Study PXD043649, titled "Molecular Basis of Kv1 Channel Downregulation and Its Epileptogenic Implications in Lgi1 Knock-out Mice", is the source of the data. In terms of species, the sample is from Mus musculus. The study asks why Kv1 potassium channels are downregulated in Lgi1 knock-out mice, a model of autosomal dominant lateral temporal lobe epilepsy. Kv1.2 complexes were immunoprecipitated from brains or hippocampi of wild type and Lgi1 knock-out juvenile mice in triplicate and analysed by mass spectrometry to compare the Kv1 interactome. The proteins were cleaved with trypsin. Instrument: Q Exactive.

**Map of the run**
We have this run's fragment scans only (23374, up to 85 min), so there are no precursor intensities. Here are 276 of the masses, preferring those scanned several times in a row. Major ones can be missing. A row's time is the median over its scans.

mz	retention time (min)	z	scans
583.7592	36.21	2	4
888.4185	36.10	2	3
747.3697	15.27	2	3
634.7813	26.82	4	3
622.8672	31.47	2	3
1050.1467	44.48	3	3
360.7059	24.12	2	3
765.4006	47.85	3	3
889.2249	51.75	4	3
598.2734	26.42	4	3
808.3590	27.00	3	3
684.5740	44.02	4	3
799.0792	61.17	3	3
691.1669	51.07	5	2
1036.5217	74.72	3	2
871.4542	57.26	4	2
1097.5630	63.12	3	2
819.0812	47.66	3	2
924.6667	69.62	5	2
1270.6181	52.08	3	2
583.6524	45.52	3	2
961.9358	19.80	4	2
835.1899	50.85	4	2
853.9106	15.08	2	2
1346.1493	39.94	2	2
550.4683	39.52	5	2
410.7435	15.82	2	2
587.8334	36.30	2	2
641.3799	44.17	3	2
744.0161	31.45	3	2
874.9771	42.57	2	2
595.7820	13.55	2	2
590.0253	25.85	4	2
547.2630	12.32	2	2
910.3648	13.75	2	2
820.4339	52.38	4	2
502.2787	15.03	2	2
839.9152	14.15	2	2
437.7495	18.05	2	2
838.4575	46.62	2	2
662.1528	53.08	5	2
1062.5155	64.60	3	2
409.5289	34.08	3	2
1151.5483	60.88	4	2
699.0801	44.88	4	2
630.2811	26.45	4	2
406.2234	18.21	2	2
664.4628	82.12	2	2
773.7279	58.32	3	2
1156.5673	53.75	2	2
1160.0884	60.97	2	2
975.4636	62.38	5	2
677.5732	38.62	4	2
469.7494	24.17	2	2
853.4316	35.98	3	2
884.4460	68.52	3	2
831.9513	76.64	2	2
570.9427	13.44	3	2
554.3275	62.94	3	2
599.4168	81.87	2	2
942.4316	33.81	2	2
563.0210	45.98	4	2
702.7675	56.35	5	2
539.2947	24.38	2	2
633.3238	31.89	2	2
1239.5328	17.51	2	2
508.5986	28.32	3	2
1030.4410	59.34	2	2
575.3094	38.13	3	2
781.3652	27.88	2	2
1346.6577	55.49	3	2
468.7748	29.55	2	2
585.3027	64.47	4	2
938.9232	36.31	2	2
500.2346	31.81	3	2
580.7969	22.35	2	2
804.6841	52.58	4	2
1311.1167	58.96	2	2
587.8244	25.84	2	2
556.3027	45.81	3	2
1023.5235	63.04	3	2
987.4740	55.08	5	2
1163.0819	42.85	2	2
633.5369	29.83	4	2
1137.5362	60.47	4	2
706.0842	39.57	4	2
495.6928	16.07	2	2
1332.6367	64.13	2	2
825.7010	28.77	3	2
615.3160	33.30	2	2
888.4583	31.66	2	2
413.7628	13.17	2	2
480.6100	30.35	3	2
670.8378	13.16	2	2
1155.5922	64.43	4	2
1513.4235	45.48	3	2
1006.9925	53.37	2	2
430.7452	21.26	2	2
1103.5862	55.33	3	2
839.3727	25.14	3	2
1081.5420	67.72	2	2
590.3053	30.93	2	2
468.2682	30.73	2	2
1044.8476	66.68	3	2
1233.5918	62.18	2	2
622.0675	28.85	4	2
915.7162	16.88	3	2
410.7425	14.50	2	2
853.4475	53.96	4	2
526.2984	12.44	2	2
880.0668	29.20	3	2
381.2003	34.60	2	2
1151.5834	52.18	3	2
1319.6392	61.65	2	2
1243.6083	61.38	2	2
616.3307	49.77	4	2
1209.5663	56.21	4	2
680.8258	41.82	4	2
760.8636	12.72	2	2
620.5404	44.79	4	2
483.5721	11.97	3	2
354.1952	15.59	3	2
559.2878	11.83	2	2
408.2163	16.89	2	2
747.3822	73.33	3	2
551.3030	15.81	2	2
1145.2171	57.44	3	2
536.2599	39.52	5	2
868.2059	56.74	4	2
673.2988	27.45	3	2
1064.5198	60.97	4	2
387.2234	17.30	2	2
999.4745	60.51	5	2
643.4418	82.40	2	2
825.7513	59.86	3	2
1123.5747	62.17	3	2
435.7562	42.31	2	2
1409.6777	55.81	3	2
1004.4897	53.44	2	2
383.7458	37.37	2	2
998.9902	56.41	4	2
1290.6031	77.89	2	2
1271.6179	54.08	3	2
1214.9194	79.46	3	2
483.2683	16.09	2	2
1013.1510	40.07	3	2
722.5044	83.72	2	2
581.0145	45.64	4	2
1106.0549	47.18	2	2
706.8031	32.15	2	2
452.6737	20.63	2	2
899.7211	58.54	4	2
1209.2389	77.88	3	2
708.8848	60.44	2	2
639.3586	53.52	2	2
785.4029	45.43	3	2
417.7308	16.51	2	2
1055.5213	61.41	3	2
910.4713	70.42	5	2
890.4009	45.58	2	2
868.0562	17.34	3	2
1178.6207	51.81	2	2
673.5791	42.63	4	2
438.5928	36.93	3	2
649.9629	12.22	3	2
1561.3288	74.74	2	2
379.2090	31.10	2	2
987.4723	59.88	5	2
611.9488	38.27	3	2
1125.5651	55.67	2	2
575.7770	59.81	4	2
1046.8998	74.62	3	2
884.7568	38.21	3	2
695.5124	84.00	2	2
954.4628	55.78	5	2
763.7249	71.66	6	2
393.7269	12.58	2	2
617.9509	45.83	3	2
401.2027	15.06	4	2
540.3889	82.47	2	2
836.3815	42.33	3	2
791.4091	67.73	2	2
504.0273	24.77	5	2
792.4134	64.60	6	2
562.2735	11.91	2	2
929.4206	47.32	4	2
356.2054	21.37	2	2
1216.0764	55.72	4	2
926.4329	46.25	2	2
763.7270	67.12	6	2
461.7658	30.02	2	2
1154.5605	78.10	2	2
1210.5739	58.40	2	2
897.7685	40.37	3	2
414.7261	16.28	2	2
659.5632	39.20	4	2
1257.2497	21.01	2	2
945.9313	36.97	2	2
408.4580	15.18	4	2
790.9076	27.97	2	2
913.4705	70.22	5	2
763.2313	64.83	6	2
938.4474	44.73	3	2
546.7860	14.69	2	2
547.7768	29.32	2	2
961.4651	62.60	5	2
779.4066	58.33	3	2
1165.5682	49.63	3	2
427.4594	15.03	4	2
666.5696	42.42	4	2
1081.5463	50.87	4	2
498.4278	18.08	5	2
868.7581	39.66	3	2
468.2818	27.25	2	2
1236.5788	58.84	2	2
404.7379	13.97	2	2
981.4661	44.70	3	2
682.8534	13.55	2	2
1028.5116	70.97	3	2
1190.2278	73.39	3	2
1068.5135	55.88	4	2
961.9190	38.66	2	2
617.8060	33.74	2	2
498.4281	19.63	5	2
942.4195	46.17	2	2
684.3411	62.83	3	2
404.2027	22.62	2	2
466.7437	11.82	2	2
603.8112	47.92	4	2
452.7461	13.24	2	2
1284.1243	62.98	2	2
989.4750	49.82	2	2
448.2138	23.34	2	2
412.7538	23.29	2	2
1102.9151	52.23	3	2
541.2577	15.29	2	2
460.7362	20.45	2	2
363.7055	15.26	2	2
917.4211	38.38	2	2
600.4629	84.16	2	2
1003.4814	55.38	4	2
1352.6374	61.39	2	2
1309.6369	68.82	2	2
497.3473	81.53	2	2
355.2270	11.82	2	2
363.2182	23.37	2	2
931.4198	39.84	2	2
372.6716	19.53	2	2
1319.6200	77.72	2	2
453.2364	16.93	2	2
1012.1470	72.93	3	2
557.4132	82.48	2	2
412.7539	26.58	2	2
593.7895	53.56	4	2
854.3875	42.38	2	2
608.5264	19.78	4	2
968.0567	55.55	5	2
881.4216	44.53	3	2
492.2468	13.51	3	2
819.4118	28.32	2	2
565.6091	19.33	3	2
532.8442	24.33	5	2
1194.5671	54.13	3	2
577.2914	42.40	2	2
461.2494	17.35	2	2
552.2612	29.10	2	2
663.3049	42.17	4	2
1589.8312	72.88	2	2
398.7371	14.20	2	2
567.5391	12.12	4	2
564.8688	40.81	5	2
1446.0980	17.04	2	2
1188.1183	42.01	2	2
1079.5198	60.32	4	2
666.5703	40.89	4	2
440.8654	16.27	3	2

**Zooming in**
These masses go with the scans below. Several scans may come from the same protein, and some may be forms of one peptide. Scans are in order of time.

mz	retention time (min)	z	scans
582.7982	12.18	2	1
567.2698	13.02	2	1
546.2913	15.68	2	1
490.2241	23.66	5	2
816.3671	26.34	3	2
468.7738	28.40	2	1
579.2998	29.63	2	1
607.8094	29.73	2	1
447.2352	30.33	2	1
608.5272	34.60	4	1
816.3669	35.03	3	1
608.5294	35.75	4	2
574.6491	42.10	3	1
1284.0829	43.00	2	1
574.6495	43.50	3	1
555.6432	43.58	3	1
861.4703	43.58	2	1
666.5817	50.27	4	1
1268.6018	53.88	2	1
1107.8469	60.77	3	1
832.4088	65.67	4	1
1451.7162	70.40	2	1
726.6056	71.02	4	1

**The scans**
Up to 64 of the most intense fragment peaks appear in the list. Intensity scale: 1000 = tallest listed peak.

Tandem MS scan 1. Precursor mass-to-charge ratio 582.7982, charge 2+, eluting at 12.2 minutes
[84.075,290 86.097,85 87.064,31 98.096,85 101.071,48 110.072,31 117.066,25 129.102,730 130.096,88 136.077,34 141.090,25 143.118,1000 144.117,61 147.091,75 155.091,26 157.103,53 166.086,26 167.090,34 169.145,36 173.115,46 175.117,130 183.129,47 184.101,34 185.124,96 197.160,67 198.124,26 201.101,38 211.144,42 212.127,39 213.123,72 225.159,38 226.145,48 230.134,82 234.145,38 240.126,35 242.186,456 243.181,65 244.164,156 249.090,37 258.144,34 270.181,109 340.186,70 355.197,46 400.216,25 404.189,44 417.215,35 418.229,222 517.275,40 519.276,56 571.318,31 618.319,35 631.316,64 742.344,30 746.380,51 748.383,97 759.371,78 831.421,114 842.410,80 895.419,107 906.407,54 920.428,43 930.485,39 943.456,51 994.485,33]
Proposed sequence: (cam)-IVM(ox)TQTPSSK
Estimated confidence: 0.90
Peak annotations: imm. L/I at 86.097 | imm. Q at 101.071 | y1-H2O at 129.102 | a1 at 143.118 | y2 at 234.145 | a2 at 242.186 | b2 at 270.181 | y4-H2O at 400.216 | b3 at 417.215 | y4 at 418.229 | y5 at 519.276 | y7 at 748.383 | y8-CH4SO at 831.421 | y8 at 895.419 | y9-CH4SO at 930.485 | y9 at 994.485

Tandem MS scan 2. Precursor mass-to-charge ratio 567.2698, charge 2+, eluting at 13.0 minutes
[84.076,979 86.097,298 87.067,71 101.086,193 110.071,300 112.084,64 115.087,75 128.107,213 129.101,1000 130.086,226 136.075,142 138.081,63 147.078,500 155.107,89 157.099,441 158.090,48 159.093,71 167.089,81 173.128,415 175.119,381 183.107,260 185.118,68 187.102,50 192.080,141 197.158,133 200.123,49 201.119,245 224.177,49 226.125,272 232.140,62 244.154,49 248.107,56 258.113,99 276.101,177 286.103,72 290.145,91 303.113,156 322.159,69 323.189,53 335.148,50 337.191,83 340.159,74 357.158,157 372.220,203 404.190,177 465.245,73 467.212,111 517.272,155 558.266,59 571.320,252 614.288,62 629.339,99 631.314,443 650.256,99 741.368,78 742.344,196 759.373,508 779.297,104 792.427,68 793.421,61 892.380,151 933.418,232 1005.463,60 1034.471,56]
Proposed sequence: (carb)-LAM(ox)QNLNDR
Estimated confidence: 0.90
Peak annotations: imm. L/I at 86.097 | a1 at 129.101 | b1 at 157.099 | y1-NH3 at 158.090 | y1 at 175.119 | y2 at 290.145 | b3-H2O at 357.158 | y3 at 404.190 | y4 at 517.272 | parent-H2O(2+) at 558.266 | y5-NH3 at 614.288 | y5 at 631.314 | y6-H2O at 741.368 | y6-NH3 at 742.344 | y6 at 759.373

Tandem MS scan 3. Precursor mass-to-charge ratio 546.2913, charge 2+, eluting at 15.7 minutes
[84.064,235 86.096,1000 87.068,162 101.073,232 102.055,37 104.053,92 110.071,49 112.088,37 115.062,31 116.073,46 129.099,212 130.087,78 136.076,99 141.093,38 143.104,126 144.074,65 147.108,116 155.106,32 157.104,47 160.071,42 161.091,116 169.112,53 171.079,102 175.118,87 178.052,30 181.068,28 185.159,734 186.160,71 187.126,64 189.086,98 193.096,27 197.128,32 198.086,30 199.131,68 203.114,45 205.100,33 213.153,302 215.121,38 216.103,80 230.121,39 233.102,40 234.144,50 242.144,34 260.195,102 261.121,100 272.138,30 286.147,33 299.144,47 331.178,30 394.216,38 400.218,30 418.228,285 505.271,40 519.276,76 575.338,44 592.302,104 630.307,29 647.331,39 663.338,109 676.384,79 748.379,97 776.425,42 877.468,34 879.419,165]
Against scan 1, this peptide measures about 73.01 Da lighter. Recurring here: scan 1's y2, y4, y5 and y7.
Proposed sequence: IVMTQTPSSK
Estimated confidence: 0.99
Peak annotations: imm. L/I at 86.096 | imm. M at 104.053 | y1-NH3 at 130.087 | y2 at 234.144 | y4-H2O at 400.218 | y4 at 418.228 | y5 at 519.276 | y6-NH3 at 630.307 | y6 at 647.331 | y7 at 748.379 | y8 at 879.419

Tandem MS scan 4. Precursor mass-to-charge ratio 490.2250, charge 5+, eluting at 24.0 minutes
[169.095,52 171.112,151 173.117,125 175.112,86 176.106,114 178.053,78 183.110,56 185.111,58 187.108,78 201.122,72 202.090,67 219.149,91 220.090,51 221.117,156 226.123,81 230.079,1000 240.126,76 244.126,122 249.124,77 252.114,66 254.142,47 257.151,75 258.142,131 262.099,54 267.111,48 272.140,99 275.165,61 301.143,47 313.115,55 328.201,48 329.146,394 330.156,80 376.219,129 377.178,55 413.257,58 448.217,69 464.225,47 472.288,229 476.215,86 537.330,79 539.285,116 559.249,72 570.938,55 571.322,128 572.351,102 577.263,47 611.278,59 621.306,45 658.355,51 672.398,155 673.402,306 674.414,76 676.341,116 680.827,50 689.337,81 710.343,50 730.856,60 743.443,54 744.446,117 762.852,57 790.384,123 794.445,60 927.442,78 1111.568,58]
Proposed sequence: (cam)-GDVFTC(cam)SVM(ox)HEALHNHYTQK
Estimated confidence: 0.65
Not ruled out: GD(cam)VFTC(cam)SVM(ox)HEALHNHYTQK, 0.10; other, 0.25
These differ only in where the modification sits.
Peak annotations for the first candidate: int. SV at 187.108 | b2 at 230.079 | int. FT at 249.124 | y2-NH3 at 258.142 | int. HE at 267.111 | b3 at 329.146 | y3 at 376.219 | a4 at 448.217 | y7(2+) at 464.225 | b4 at 476.215 | y4 at 539.285 | b5-H2O at 559.249 | y14(3+) at 570.938 | b5 at 577.263 | y5 at 676.341 | y11-NH3(2+) at 680.827 | y11(2+) at 689.337 | y12-CH4SO(2+) at 730.856 | y12(2+) at 762.852 | y6 at 790.384 | y7 at 927.442 | y9 at 1111.568

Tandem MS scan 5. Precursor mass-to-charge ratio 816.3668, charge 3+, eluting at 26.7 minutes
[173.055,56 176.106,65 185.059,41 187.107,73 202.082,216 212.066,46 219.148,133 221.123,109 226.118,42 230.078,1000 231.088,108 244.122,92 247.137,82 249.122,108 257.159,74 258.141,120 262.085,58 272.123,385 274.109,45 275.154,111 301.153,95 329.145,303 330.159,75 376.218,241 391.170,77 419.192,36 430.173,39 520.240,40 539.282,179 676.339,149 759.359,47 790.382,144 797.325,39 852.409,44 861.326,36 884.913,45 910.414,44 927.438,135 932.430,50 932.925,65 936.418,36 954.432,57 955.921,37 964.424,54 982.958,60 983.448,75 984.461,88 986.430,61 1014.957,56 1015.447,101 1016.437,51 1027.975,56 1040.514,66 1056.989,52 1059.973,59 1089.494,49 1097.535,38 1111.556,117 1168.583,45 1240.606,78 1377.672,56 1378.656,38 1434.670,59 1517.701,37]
Proposed sequence: no reliable match

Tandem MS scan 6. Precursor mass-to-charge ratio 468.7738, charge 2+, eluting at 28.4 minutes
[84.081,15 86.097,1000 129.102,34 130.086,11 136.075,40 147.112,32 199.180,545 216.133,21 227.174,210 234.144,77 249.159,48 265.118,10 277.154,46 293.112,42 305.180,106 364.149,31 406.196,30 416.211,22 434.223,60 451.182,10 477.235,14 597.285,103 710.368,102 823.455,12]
Proposed sequence: LIYIAQ(deam)SK
Estimated confidence: 0.95
Peak annotations: imm. K-NH3 at 84.081 | imm. L/I at 86.097 | y1-H2O at 129.102 | y1-NH3 at 130.086 | imm. Y at 136.075 | y1 at 147.112 | a2 at 199.180 | y2-H2O at 216.133 | b2 at 227.174 | y2 at 234.144 | int. IY-CO at 249.159 | int. IY at 277.154 | y4-H2O at 416.211 | y4 at 434.223 | int. YIAQ(deam) at 477.235 | y6 at 710.368 | y7 at 823.455

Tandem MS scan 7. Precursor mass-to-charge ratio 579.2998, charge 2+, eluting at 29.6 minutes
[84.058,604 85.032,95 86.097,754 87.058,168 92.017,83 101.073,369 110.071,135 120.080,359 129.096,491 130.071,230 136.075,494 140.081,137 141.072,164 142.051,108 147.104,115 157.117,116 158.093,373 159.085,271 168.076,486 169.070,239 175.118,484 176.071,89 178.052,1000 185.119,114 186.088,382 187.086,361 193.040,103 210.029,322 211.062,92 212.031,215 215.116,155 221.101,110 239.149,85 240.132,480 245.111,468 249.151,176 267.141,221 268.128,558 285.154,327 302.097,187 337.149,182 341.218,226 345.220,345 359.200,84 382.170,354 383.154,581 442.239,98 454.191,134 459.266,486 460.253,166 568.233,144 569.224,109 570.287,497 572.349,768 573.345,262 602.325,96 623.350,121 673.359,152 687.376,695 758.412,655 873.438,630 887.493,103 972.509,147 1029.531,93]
Proposed sequence: QGVDADINGLR
Estimated confidence: 0.99
Peak annotations: imm. L/I at 86.097 | a2 at 158.093 | b2-H2O at 168.076 | y1 at 175.118 | b2 at 186.088 | b3-H2O at 267.141 | b3-NH3 at 268.128 | b3 at 285.154 | int. DAD at 302.097 | y3 at 345.220 | b4-H2O at 382.170 | b4-NH3 at 383.154 | y4-NH3 at 442.239 | b5-NH3 at 454.191 | y4 at 459.266 | b6-H2O at 568.233 | b6-NH3 at 569.224 | parent-H2O(2+) at 570.287 | y5 at 572.349 | y6 at 687.376 | y7 at 758.412 | y8 at 873.438 | y9 at 972.509 | y10 at 1029.531

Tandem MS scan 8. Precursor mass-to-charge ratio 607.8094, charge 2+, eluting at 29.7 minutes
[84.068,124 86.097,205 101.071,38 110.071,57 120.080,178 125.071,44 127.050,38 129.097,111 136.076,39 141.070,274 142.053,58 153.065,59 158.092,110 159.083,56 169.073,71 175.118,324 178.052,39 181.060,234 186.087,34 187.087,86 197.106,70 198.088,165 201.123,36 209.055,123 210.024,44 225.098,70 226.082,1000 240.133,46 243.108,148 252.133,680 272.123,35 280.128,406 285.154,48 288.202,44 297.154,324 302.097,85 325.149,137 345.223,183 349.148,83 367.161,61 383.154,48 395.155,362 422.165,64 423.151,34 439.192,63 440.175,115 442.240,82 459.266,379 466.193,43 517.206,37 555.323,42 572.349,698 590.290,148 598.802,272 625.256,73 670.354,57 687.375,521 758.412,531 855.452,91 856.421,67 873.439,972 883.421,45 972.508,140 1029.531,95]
Against scan 7, this peptide measures about 57.02 Da heavier. Recurring here: that scan's y3, y4, y5, y6, y7, y8, y9 and y10. Shifted by that mass: scan 7's b2 to 243.108.
Proposed sequence: (cam)-QGVDADINGLR
Estimated confidence: 0.70
Not ruled out: other, 0.30
Peak annotations: imm. L/I at 86.097 | imm. Q at 101.071 | a1 at 158.092 | y1 at 175.118 | b1 at 186.087 | b2-H2O at 225.098 | b2-NH3 at 226.082 | b2 at 243.108 | int. GVD at 272.123 | int. ING at 285.154 | y2 at 288.202 | int. DAD at 302.097 | b3-NH3 at 325.149 | y3 at 345.223 | b4-H2O at 439.192 | b4-NH3 at 440.175 | y4-NH3 at 442.240 | y4 at 459.266 | y5-NH3 at 555.323 | y5 at 572.349 | parent-H2O(2+) at 598.802 | b6-H2O at 625.256 | y6-NH3 at 670.354 | y6 at 687.375 | y7 at 758.412 | y8-NH3 at 856.421 | y8 at 873.439 | y9 at 972.508 | y10 at 1029.531

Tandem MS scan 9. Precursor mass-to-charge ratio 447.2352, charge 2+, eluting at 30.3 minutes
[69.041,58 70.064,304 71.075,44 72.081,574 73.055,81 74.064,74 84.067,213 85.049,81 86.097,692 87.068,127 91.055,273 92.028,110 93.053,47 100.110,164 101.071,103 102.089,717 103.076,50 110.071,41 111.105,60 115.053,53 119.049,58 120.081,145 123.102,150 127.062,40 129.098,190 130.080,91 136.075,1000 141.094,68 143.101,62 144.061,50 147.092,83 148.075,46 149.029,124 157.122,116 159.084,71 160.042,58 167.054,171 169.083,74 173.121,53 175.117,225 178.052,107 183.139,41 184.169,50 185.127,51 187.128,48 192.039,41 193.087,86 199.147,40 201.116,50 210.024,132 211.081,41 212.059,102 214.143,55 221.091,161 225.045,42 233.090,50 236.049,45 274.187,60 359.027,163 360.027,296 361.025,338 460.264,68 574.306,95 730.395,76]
Proposed sequence: YGVNWVR
Estimated confidence: 0.85
Not ruled out: other, 0.15
Peak annotations: imm. V at 72.081 | imm. Y at 136.075 | y1 at 175.117 | b2 at 221.091 | y2 at 274.187 | y3 at 460.264 | y4 at 574.306 | y6 at 730.395

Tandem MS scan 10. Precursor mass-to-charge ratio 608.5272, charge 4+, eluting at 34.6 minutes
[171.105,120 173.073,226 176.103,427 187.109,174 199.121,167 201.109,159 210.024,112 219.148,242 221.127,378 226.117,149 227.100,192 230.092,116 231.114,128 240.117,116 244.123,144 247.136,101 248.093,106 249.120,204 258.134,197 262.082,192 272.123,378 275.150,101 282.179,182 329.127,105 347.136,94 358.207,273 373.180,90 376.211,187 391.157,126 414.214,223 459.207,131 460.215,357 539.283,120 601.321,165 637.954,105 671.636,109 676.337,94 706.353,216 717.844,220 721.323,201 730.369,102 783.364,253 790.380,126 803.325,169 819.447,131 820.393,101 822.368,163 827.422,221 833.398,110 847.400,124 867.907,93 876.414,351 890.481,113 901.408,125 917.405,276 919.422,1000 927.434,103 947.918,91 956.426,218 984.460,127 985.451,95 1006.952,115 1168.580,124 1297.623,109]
Proposed sequence: GDVFTC(cam)SVMHEALH(cam)NHYTQK
Estimated confidence: 0.65
Not ruled out: other, 0.35
Peak annotations: y5(3+) at 226.117 | b3 at 272.123 | int. C(cam)SV-H2O at 329.127 | int. C(cam)SV at 347.136 | y3-H2O at 358.207 | y4 at 539.283 | y15(3+) at 637.954 | y16(3+) at 671.636 | y5 at 676.337 | y11(2+) at 717.844 | y12(2+) at 783.364 | y6 at 790.380 | y14-NH3(2+) at 867.907 | y14(2+) at 876.414 | y15-NH3(2+) at 947.918 | y15(2+) at 956.426 | y7 at 984.460 | y16(2+) at 1006.952 | y9 at 1168.580 | y10 at 1297.623

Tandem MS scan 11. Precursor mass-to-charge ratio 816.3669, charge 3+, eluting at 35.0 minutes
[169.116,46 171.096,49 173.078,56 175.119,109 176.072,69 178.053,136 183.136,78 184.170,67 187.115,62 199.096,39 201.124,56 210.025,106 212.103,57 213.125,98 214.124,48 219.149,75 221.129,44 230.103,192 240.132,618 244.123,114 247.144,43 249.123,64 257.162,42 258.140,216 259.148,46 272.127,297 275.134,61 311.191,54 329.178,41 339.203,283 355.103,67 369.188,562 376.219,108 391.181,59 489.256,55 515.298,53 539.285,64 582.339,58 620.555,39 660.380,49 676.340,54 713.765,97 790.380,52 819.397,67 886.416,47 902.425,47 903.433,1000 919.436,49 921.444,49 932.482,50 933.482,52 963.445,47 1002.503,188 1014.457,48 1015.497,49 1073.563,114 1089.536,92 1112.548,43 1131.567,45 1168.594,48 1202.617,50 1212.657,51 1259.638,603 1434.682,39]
Proposed sequence: GDVFTC(cam)SVM(ox)HEALH(cam)NHYTQK
Estimated confidence: 0.30
Not ruled out: other, 0.70
Peak annotations: y2-H2O at 257.162 | y2-NH3 at 258.140 | b3 at 272.127 | y3 at 376.219 | y4 at 539.285 | y5 at 676.340 | y6 at 790.380 | y9 at 1168.594 | y11 at 1434.682

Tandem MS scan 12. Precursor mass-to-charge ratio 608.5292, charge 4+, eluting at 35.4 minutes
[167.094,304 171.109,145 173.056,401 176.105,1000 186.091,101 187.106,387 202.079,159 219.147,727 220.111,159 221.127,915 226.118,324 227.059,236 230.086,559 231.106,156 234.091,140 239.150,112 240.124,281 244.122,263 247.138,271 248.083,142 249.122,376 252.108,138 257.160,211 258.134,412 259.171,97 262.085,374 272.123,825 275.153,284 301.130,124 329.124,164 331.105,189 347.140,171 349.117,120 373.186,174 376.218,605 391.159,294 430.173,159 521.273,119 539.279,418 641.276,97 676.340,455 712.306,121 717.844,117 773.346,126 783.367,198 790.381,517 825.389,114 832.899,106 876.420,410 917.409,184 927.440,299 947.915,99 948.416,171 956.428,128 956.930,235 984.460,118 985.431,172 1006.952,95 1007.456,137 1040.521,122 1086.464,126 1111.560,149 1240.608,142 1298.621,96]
Proposed sequence: GDVFTC(cam)SVMH(cam)EALHNHYTQK
Estimated confidence: 0.75
Not ruled out: GDVFTC(cam)SVMHE(cam)ALHNHYTQK, 0.15; other, 0.10
These differ only in where the modification sits.
Peak annotations for the first candidate: b2 at 173.056 | y5(3+) at 226.118 | y2-H2O at 257.160 | b3 at 272.123 | int. C(cam)SV-H2O at 329.124 | int. TC(cam)S-H2O at 331.105 | int. C(cam)SV at 347.140 | int. TC(cam)S at 349.117 | y3 at 376.218 | y4-H2O at 521.273 | y4 at 539.279 | y5 at 676.340 | y11(2+) at 717.844 | y12(2+) at 783.367 | y6 at 790.381 | y13(2+) at 832.899 | y14(2+) at 876.420 | y7 at 927.440 | y15-NH3(2+) at 947.915 | y15-NH3(2+) isotope at 948.416 | y15(2+) at 956.428 | y15(2+) isotope at 956.930 | y16(2+) at 1006.952 | y16(2+) isotope at 1007.456 | y8 at 1040.521 | y9 at 1111.560 | y10 at 1240.608

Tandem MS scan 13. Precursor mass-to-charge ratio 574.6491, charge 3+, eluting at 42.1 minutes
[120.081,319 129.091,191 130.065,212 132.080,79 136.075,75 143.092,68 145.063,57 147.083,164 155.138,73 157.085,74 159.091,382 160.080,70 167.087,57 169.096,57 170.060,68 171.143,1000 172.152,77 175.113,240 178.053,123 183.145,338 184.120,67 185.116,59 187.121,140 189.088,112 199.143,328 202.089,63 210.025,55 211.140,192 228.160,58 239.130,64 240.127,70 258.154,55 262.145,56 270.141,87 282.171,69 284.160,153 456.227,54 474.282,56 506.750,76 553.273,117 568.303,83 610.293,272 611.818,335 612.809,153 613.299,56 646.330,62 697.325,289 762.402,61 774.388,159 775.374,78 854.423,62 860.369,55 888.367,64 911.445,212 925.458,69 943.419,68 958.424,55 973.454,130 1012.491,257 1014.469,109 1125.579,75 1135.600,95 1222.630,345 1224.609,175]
Proposed sequence: VVSTLPITHQD(cam)WLR
Estimated confidence: 0.90
Peak annotations: imm. W at 159.091 | b2 at 199.143 | y6(2+) at 456.227 | y3 at 474.282 | y7(2+) at 506.750 | y9(2+) at 611.818 | y4 at 646.330 | y12(2+) at 762.402 | y5 at 774.388 | y6 at 911.445 | y7 at 1012.491 | y8 at 1125.579 | y9 at 1222.630

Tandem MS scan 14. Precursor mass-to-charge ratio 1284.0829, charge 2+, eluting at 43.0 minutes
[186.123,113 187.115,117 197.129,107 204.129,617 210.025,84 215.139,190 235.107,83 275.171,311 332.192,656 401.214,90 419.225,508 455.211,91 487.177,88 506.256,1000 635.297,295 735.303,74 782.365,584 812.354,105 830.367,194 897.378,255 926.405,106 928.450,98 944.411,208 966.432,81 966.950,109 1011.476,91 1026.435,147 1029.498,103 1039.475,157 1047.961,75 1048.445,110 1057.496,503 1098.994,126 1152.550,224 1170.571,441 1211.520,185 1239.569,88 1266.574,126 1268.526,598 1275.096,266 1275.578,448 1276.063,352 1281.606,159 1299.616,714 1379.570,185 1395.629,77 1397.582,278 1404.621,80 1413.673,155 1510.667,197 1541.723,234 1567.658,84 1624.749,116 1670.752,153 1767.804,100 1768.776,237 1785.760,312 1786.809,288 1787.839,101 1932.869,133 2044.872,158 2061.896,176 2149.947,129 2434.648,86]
Proposed sequence: no confident match

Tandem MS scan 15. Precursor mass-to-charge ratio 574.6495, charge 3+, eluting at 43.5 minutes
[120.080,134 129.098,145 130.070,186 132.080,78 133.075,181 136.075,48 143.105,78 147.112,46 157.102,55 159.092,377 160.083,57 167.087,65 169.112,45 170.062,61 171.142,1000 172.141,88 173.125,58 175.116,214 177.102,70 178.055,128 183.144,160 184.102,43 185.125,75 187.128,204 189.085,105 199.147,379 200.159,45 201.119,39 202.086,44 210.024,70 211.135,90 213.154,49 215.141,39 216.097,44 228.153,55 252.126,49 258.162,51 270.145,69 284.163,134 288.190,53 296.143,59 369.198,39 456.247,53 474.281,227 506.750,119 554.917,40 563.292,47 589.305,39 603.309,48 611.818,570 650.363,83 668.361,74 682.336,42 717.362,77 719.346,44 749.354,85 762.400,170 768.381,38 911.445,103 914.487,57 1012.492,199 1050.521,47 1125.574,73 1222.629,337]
Same precursor as scan 13. A modification may sit on another residue here, which would move the fragments between the two sites. Shared peaks include that scan's y3, y6, y7, y7(2+), y8, y9, y9(2+) and y12(2+).
Proposed sequence: VVSTLPITH(cam)QDWLR
Estimated confidence: 0.90
Peak annotations: imm. W at 159.092 | y1 at 175.116 | int. ST at 189.085 | y3 at 474.281 | y7(2+) at 506.750 | y8(2+) at 563.292 | y4 at 589.305 | y9-NH3(2+) at 603.309 | y9(2+) at 611.818 | y10(2+) at 668.361 | y5 at 717.362 | int. PITH(cam)QD at 749.354 | y12(2+) at 762.400 | y6 at 911.445 | y7 at 1012.492 | y8 at 1125.574 | y9 at 1222.629

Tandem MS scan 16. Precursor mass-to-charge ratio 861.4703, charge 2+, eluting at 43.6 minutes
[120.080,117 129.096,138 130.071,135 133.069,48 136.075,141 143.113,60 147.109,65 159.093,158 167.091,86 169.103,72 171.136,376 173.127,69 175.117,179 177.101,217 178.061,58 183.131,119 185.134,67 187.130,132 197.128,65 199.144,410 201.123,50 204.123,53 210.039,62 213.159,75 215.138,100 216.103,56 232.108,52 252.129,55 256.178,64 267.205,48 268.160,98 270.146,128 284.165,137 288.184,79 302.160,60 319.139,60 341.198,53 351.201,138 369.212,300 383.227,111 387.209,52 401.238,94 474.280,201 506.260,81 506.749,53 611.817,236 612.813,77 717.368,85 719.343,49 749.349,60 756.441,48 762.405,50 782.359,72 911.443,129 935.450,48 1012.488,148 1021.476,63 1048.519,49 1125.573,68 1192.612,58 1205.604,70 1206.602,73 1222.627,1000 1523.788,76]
The same neutral mass as scan 13, in a different charge state. A modification may sit on another residue here, which would move the fragments between the two sites. Recurring here: that scan's y3, y6, y7, y7(2+), y8, y9, y9(2+) and y12(2+).
Proposed sequence: VVSTLPITH(cam)QDWLR
Estimated confidence: 0.85
Not ruled out: VVSTLPITHQD(cam)WLR, 0.05
These differ only in where the modification sits.
Peak annotations for the first candidate: imm. W at 159.093 | y1 at 175.117 | int. TL-H2O at 197.128 | b2 at 199.144 | int. TL at 215.138 | b4-H2O at 369.212 | int. VSTL at 401.238 | y3 at 474.280 | y7(2+) at 506.749 | y9(2+) at 611.817 | y5 at 717.368 | int. PITH(cam)QD at 749.349 | y12(2+) at 762.405 | y6 at 911.443 | y7 at 1012.488 | y8 at 1125.573 | y9-NH3 at 1205.604 | y9-NH3 isotope at 1206.602 | y9 at 1222.627 | y12 at 1523.788

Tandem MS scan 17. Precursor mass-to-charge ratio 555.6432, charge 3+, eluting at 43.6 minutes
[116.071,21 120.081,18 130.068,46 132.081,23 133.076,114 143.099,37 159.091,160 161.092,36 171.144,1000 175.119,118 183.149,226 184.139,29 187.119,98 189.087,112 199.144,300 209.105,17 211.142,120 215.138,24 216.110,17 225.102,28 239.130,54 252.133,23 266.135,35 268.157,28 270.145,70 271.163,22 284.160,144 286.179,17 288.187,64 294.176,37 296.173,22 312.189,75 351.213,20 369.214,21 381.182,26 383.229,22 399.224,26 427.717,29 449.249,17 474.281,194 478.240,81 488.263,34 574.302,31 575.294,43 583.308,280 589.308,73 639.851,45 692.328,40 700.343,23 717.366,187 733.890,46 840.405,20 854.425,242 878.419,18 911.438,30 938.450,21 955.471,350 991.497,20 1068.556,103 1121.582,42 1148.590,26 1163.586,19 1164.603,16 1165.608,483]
Against scan 13, the neutral mass is about 57.02 Da lighter. The peaks in common include that scan's b2 and y3. Moved by the same mass, divided by the ion's charge: scan 13's y4 to 589.308, y5 to 717.366, y6 to 854.425, y6(2+) to 427.717, y7 to 955.471.
Proposed sequence: VVSTLPITHQDWLR
Estimated confidence: 0.99
Peak annotations: imm. W at 159.091 | int. ST-CO at 161.092 | y1 at 175.119 | int. LP-CO at 183.149 | int. ST at 189.087 | b2 at 199.144 | int. LP at 211.142 | int. TL at 215.138 | int. TLP at 312.189 | b4-H2O at 369.214 | int. STLP at 399.224 | y6(2+) at 427.717 | int. PITH at 449.249 | y3 at 474.281 | y7(2+) at 478.240 | y9-H2O(2+) at 574.302 | y9(2+) at 583.308 | y4 at 589.308 | y10(2+) at 639.851 | y5-NH3 at 700.343 | y5 at 717.366 | y12(2+) at 733.890 | y6 at 854.425 | y7-NH3 at 938.450 | y7 at 955.471 | y8 at 1068.556 | y9-NH3 at 1148.590 | y9 at 1165.608

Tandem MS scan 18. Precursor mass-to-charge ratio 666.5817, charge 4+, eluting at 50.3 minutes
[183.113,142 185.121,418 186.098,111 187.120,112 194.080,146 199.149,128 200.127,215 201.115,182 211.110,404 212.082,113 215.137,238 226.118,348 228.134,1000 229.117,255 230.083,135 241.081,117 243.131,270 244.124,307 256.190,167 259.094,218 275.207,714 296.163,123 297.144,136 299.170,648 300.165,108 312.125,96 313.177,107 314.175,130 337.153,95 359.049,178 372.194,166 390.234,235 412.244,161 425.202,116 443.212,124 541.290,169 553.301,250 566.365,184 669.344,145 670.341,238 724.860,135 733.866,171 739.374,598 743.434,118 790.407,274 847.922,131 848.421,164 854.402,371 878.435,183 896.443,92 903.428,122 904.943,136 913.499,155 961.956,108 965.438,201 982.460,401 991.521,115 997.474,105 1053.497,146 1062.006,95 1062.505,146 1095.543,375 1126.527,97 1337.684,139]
Proposed sequence: VQALEEANNDLENKIQDWYDKK
Estimated confidence: 0.99
Peak annotations: b2 at 228.134 | int. DL at 229.117 | int. EE-H2O at 241.081 | int. EE at 259.094 | y2 at 275.207 | b3 at 299.170 | y3 at 390.234 | int. ALEE at 443.212 | y4 at 553.301 | y10(2+) at 669.344 | b6 at 670.341 | y11-H2O(2+) at 724.860 | y11(2+) at 733.866 | y5 at 739.374 | y12(2+) at 790.407 | y13(2+) at 847.922 | y13(2+) isotope at 848.421 | y6 at 854.402 | b16-H2O(2+) at 896.443 | y14(2+) at 904.943 | y15(2+) at 961.956 | y7-NH3 at 965.438 | y7 at 982.460 | y16(2+) at 997.474 | y17-NH3(2+) at 1053.497 | y17(2+) at 1062.006 | y17(2+) isotope at 1062.505 | y8 at 1095.543 | y18(2+) at 1126.527 | y10 at 1337.684

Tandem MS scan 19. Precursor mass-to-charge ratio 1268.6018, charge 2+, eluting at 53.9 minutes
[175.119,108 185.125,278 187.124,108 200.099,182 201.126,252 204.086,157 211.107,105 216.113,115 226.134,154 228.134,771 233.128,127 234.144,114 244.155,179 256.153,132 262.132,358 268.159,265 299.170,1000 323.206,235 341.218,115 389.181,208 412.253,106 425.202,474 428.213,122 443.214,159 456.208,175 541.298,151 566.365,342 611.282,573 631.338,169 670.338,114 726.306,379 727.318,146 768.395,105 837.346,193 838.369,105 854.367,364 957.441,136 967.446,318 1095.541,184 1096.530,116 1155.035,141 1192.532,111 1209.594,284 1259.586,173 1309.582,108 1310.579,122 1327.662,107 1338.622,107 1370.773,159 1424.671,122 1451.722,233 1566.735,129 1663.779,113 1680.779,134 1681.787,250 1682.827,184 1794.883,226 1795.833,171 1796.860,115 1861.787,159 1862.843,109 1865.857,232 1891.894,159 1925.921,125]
Against scan 18, the neutral mass is about 127.11 Da lighter. Shared peaks include scan 18's b2, b3 and b6.
Proposed sequence: VQALEEAN(deam)NDLENKIQDWYDK
Estimated confidence: 0.75
Not ruled out: VQALEEANN(deam)DLENKIQDWYDK, 0.20
These differ only in where the modification sits.
Peak annotations for the first candidate: b2-NH3 at 211.107 | b2 at 228.134 | b3 at 299.170 | b4 at 412.253 | y3 at 425.202 | int. ALEE at 443.214 | b5 at 541.298 | y4 at 611.282 | b6 at 670.338 | y5 at 726.306 | y6-NH3 at 837.346 | y6 at 854.367 | y7 at 967.446 | y8 at 1095.541 | y19(2+) at 1155.035 | y9 at 1209.594 | parent-H2O(2+) at 1259.586 | b12-H2O at 1309.582 | b12-NH3 at 1310.579 | y10 at 1338.622 | y11 at 1451.722 | y12 at 1566.735 | y13-NH3 at 1663.779 | y13 at 1680.779 | y13 isotope at 1681.787 | b15 at 1682.827 | y14 at 1795.833 | b17 at 1925.921

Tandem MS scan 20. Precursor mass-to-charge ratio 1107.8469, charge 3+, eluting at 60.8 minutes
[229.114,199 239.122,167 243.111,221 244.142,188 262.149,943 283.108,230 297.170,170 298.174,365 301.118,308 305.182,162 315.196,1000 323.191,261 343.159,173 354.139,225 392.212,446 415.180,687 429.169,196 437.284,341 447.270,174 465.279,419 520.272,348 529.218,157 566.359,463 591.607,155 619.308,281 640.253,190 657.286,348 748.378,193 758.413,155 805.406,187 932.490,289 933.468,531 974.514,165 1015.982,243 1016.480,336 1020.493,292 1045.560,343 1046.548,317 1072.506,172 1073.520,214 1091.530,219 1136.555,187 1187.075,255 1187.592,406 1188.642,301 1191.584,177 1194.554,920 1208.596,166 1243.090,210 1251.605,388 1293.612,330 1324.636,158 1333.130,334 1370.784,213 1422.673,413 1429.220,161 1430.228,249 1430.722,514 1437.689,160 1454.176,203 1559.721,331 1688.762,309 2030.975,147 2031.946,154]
Proposed sequence: DIE(cam)NQYETQITQIEHEVSSSGQEVQSSAK
Estimated confidence: 0.65
Not ruled out: D(cam)IENQYETQITQIEHEVSSSGQEVQSSAK, 0.10; other, 0.25
These differ only in where the modification sits.
Peak annotations for the first candidate: b2 at 229.114 | y3 at 305.182 | y4 at 392.212 | b3 at 415.180 | int. E(cam)NQ at 429.169 | y5 at 520.272 | b4 at 529.218 | b5-NH3 at 640.253 | b5 at 657.286 | y7 at 748.378 | y9 at 933.468 | y19(2+) at 1015.982 | y19(2+) isotope at 1016.480 | y10 at 1020.493 | y20(2+) at 1072.506 | y21(2+) at 1136.555 | y22(2+) at 1187.075 | y12 at 1194.554 | y23-NH3(2+) at 1243.090 | y23(2+) at 1251.605 | y13 at 1293.612 | y24-NH3(2+) at 1324.636 | y24(2+) at 1333.130 | y14 at 1422.673 | y26(2+) at 1454.176 | y15 at 1559.721 | y16 at 1688.762 | y19 at 2030.975

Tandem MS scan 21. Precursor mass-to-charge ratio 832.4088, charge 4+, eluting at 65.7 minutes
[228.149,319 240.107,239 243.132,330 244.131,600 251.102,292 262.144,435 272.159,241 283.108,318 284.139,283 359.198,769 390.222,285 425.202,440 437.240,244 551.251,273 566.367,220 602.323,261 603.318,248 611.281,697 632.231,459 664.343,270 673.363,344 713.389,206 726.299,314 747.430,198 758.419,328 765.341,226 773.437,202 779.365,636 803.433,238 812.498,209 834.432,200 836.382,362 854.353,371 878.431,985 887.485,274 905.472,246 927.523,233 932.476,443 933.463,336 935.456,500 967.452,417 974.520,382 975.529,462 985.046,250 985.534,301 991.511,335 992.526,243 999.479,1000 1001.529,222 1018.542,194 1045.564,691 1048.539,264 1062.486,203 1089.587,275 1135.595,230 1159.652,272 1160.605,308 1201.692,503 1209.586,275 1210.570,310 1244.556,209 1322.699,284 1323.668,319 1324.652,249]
Proposed sequence: LASYLDKVQALEEANNDLENKIQDWYDK with an M+1 precursor
Estimated confidence: 0.60
Not ruled out: LASYLDKVQALEEANN(deam)DLENKIQDWYDK, 0.10; LASYLDKVQALEEAN(deam)NDLENKIQDWYDK, 0.10; LASYLDKVQALEEANNDLEN(deam)KIQDWYDK, 0.05
Peak annotations for the first candidate: y2-H2O at 244.131 | y2 at 262.144 | b3 at 272.159 | y3 at 425.202 | b8-NH3(2+) at 437.240 | y4 at 611.281 | y5 at 726.299 | y6 at 854.353 | y7 at 967.452 | b9-NH3 at 1001.529 | b9 at 1018.542 | y17(2+) at 1062.486 | b10 at 1089.587 | y9 at 1209.586

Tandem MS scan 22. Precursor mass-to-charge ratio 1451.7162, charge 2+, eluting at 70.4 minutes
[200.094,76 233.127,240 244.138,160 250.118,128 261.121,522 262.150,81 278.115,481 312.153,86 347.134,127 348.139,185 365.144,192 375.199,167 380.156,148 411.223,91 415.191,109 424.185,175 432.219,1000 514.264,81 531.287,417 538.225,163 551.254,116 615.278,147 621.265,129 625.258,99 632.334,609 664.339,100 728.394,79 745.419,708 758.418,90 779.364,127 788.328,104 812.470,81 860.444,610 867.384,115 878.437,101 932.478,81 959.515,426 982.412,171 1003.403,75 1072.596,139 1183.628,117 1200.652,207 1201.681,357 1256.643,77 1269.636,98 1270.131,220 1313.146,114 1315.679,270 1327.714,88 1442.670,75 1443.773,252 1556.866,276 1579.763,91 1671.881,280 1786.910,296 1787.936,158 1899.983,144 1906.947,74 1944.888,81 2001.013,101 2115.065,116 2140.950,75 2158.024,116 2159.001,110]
Proposed sequence: NYSPYYNTIDDLKDQIVDLTVGNNK
Estimated confidence: 0.99
Peak annotations: int. PY-CO at 233.127 | a2 at 250.118 | int. PY at 261.121 | b2 at 278.115 | b3-H2O at 347.134 | b3 at 365.144 | y3 at 375.199 | y4-NH3 at 415.191 | int. PYY at 424.185 | y4 at 432.219 | y5-NH3 at 514.264 | y5 at 531.287 | int. PYYN at 538.225 | b5 at 625.258 | y6 at 632.334 | y7-NH3 at 728.394 | y7 at 745.419 | b6 at 788.328 | y8 at 860.444 | y9 at 959.515 | b8 at 1003.403 | y10 at 1072.596 | y11-NH3 at 1183.628 | y11 at 1200.652 | y22(2+) at 1269.636 | y22(2+) isotope at 1270.131 | y23(2+) at 1313.146 | y12 at 1315.679 | y13 at 1443.773 | y14 at 1556.866 | y15 at 1671.881 | y16 at 1786.910 | y17 at 1899.983 | y19 at 2115.065 | b18-NH3 at 2140.950

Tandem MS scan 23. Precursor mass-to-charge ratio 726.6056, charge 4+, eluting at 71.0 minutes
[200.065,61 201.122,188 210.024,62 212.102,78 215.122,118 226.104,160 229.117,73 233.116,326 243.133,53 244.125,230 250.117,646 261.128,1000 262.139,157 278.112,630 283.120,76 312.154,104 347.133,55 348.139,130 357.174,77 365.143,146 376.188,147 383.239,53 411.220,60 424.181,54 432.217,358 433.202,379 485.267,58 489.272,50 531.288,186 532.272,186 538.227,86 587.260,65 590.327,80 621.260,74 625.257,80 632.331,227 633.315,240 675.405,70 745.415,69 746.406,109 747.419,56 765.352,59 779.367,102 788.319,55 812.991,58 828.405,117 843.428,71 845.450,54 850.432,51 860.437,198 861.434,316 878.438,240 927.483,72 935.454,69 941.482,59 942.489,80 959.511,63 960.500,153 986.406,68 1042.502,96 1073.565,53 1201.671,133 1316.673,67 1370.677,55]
Relative to scan 22, the neutral mass is about 0.98 Da heavier. Shared peaks include that scan's b2, b3, b5 and b6. Shifted by that mass: that scan's y4 to 433.202, y5 to 532.272, y6 to 633.315, y7 to 746.406, y8 to 861.434.
Proposed sequence: NYSPYYNTIDDLKDQIVDLTVGNN(deam)K
Estimated confidence: 0.85
Not ruled out: NYSPYYNTIDDLKDQIVDLTVGN(deam)NK, 0.15
These differ only in where the modification sits.
Peak annotations for the first candidate: a2 at 250.117 | y2 at 262.139 | b2 at 278.112 | b3-H2O at 347.133 | int. DQI at 357.174 | b3 at 365.143 | y3 at 376.188 | y4 at 433.202 | int. LKDQ at 485.267 | y5 at 532.272 | int. PYYN at 538.227 | b5 at 625.257 | y6 at 633.315 | y7 at 746.406 | b6 at 788.319 | y8-H2O at 843.428 | y8 at 861.434 | y9-H2O at 942.489 | y9 at 960.500 | b8-NH3 at 986.406 | y10 at 1073.565 | y12 at 1316.673

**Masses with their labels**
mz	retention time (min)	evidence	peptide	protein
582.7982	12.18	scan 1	(cam)-IVM(ox)TQTPSSK	-
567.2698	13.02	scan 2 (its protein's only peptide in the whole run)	(carb)-LAM(ox)QNLNDR	Krt20 (or a close relative) (rests on one peptide)
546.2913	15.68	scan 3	IVMTQTPSSK	-
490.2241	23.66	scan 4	(cam)-GDVFTC(cam)SVM(ox)HEALHNHYTQK (uncertain)	-
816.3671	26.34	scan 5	not assigned	-
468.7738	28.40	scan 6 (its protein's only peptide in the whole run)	LIYIAQ(deam)SK	Trpm8 (rests on one peptide)
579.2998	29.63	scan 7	QGVDADINGLR	KRT9 of Homo sapiens (or a close relative), a contaminant
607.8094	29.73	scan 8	(cam)-QGVDADINGLR (uncertain)	KRT9 of Homo sapiens (or a close relative), a contaminant, if the peptide is right
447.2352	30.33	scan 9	YGVNWVR	-
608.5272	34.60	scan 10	GDVFTC(cam)SVMHEALH(cam)NHYTQK (uncertain)	-
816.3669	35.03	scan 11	GDVFTC(cam)SVM(ox)HEALH(cam)NHYTQK (only a guess)	-
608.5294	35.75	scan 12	GDVFTC(cam)SVMH(cam)EALHNHYTQK (site uncertain)	-
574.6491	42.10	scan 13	VVSTLPITHQD(cam)WLR	-
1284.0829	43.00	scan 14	not assigned	-
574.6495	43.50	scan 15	VVSTLPITH(cam)QDWLR	-
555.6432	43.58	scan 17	VVSTLPITHQDWLR	-
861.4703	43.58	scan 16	VVSTLPITH(cam)QDWLR (site uncertain)	-
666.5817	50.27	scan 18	VQALEEANNDLENKIQDWYDKK	KRT9 of Homo sapiens (or a close relative), a contaminant
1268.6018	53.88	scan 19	VQALEEAN(deam)NDLENKIQDWYDK (site uncertain)	KRT9 of Homo sapiens (or a close relative), a contaminant
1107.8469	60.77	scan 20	DIE(cam)NQYETQITQIEHEVSSSGQEVQSSAK (uncertain)	KRT9 of Homo sapiens (or a close relative), a contaminant, if the peptide is right
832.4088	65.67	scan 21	LASYLDKVQALEEANNDLENKIQDWYDK with an M+1 precursor (modification uncertain)	KRT9 of Homo sapiens (or a close relative), a contaminant
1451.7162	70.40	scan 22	NYSPYYNTIDDLKDQIVDLTVGNNK	KRT9 of Homo sapiens (or a close relative), a contaminant
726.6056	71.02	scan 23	NYSPYYNTIDDLKDQIVDLTVGNN(deam)K (site uncertain)	KRT9 of Homo sapiens (or a close relative), a contaminant

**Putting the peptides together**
- Scans 7, 18, 19, 21, 22 and 23: 5 peptides of Keratin, type I cytoskeletal 9 (KRT9, P35527, Homo sapiens), a common contaminant. These scans cover residues 164-192, 200-224 and 251-261 of its 623 residues. Scans 8 and 20 may belong here too.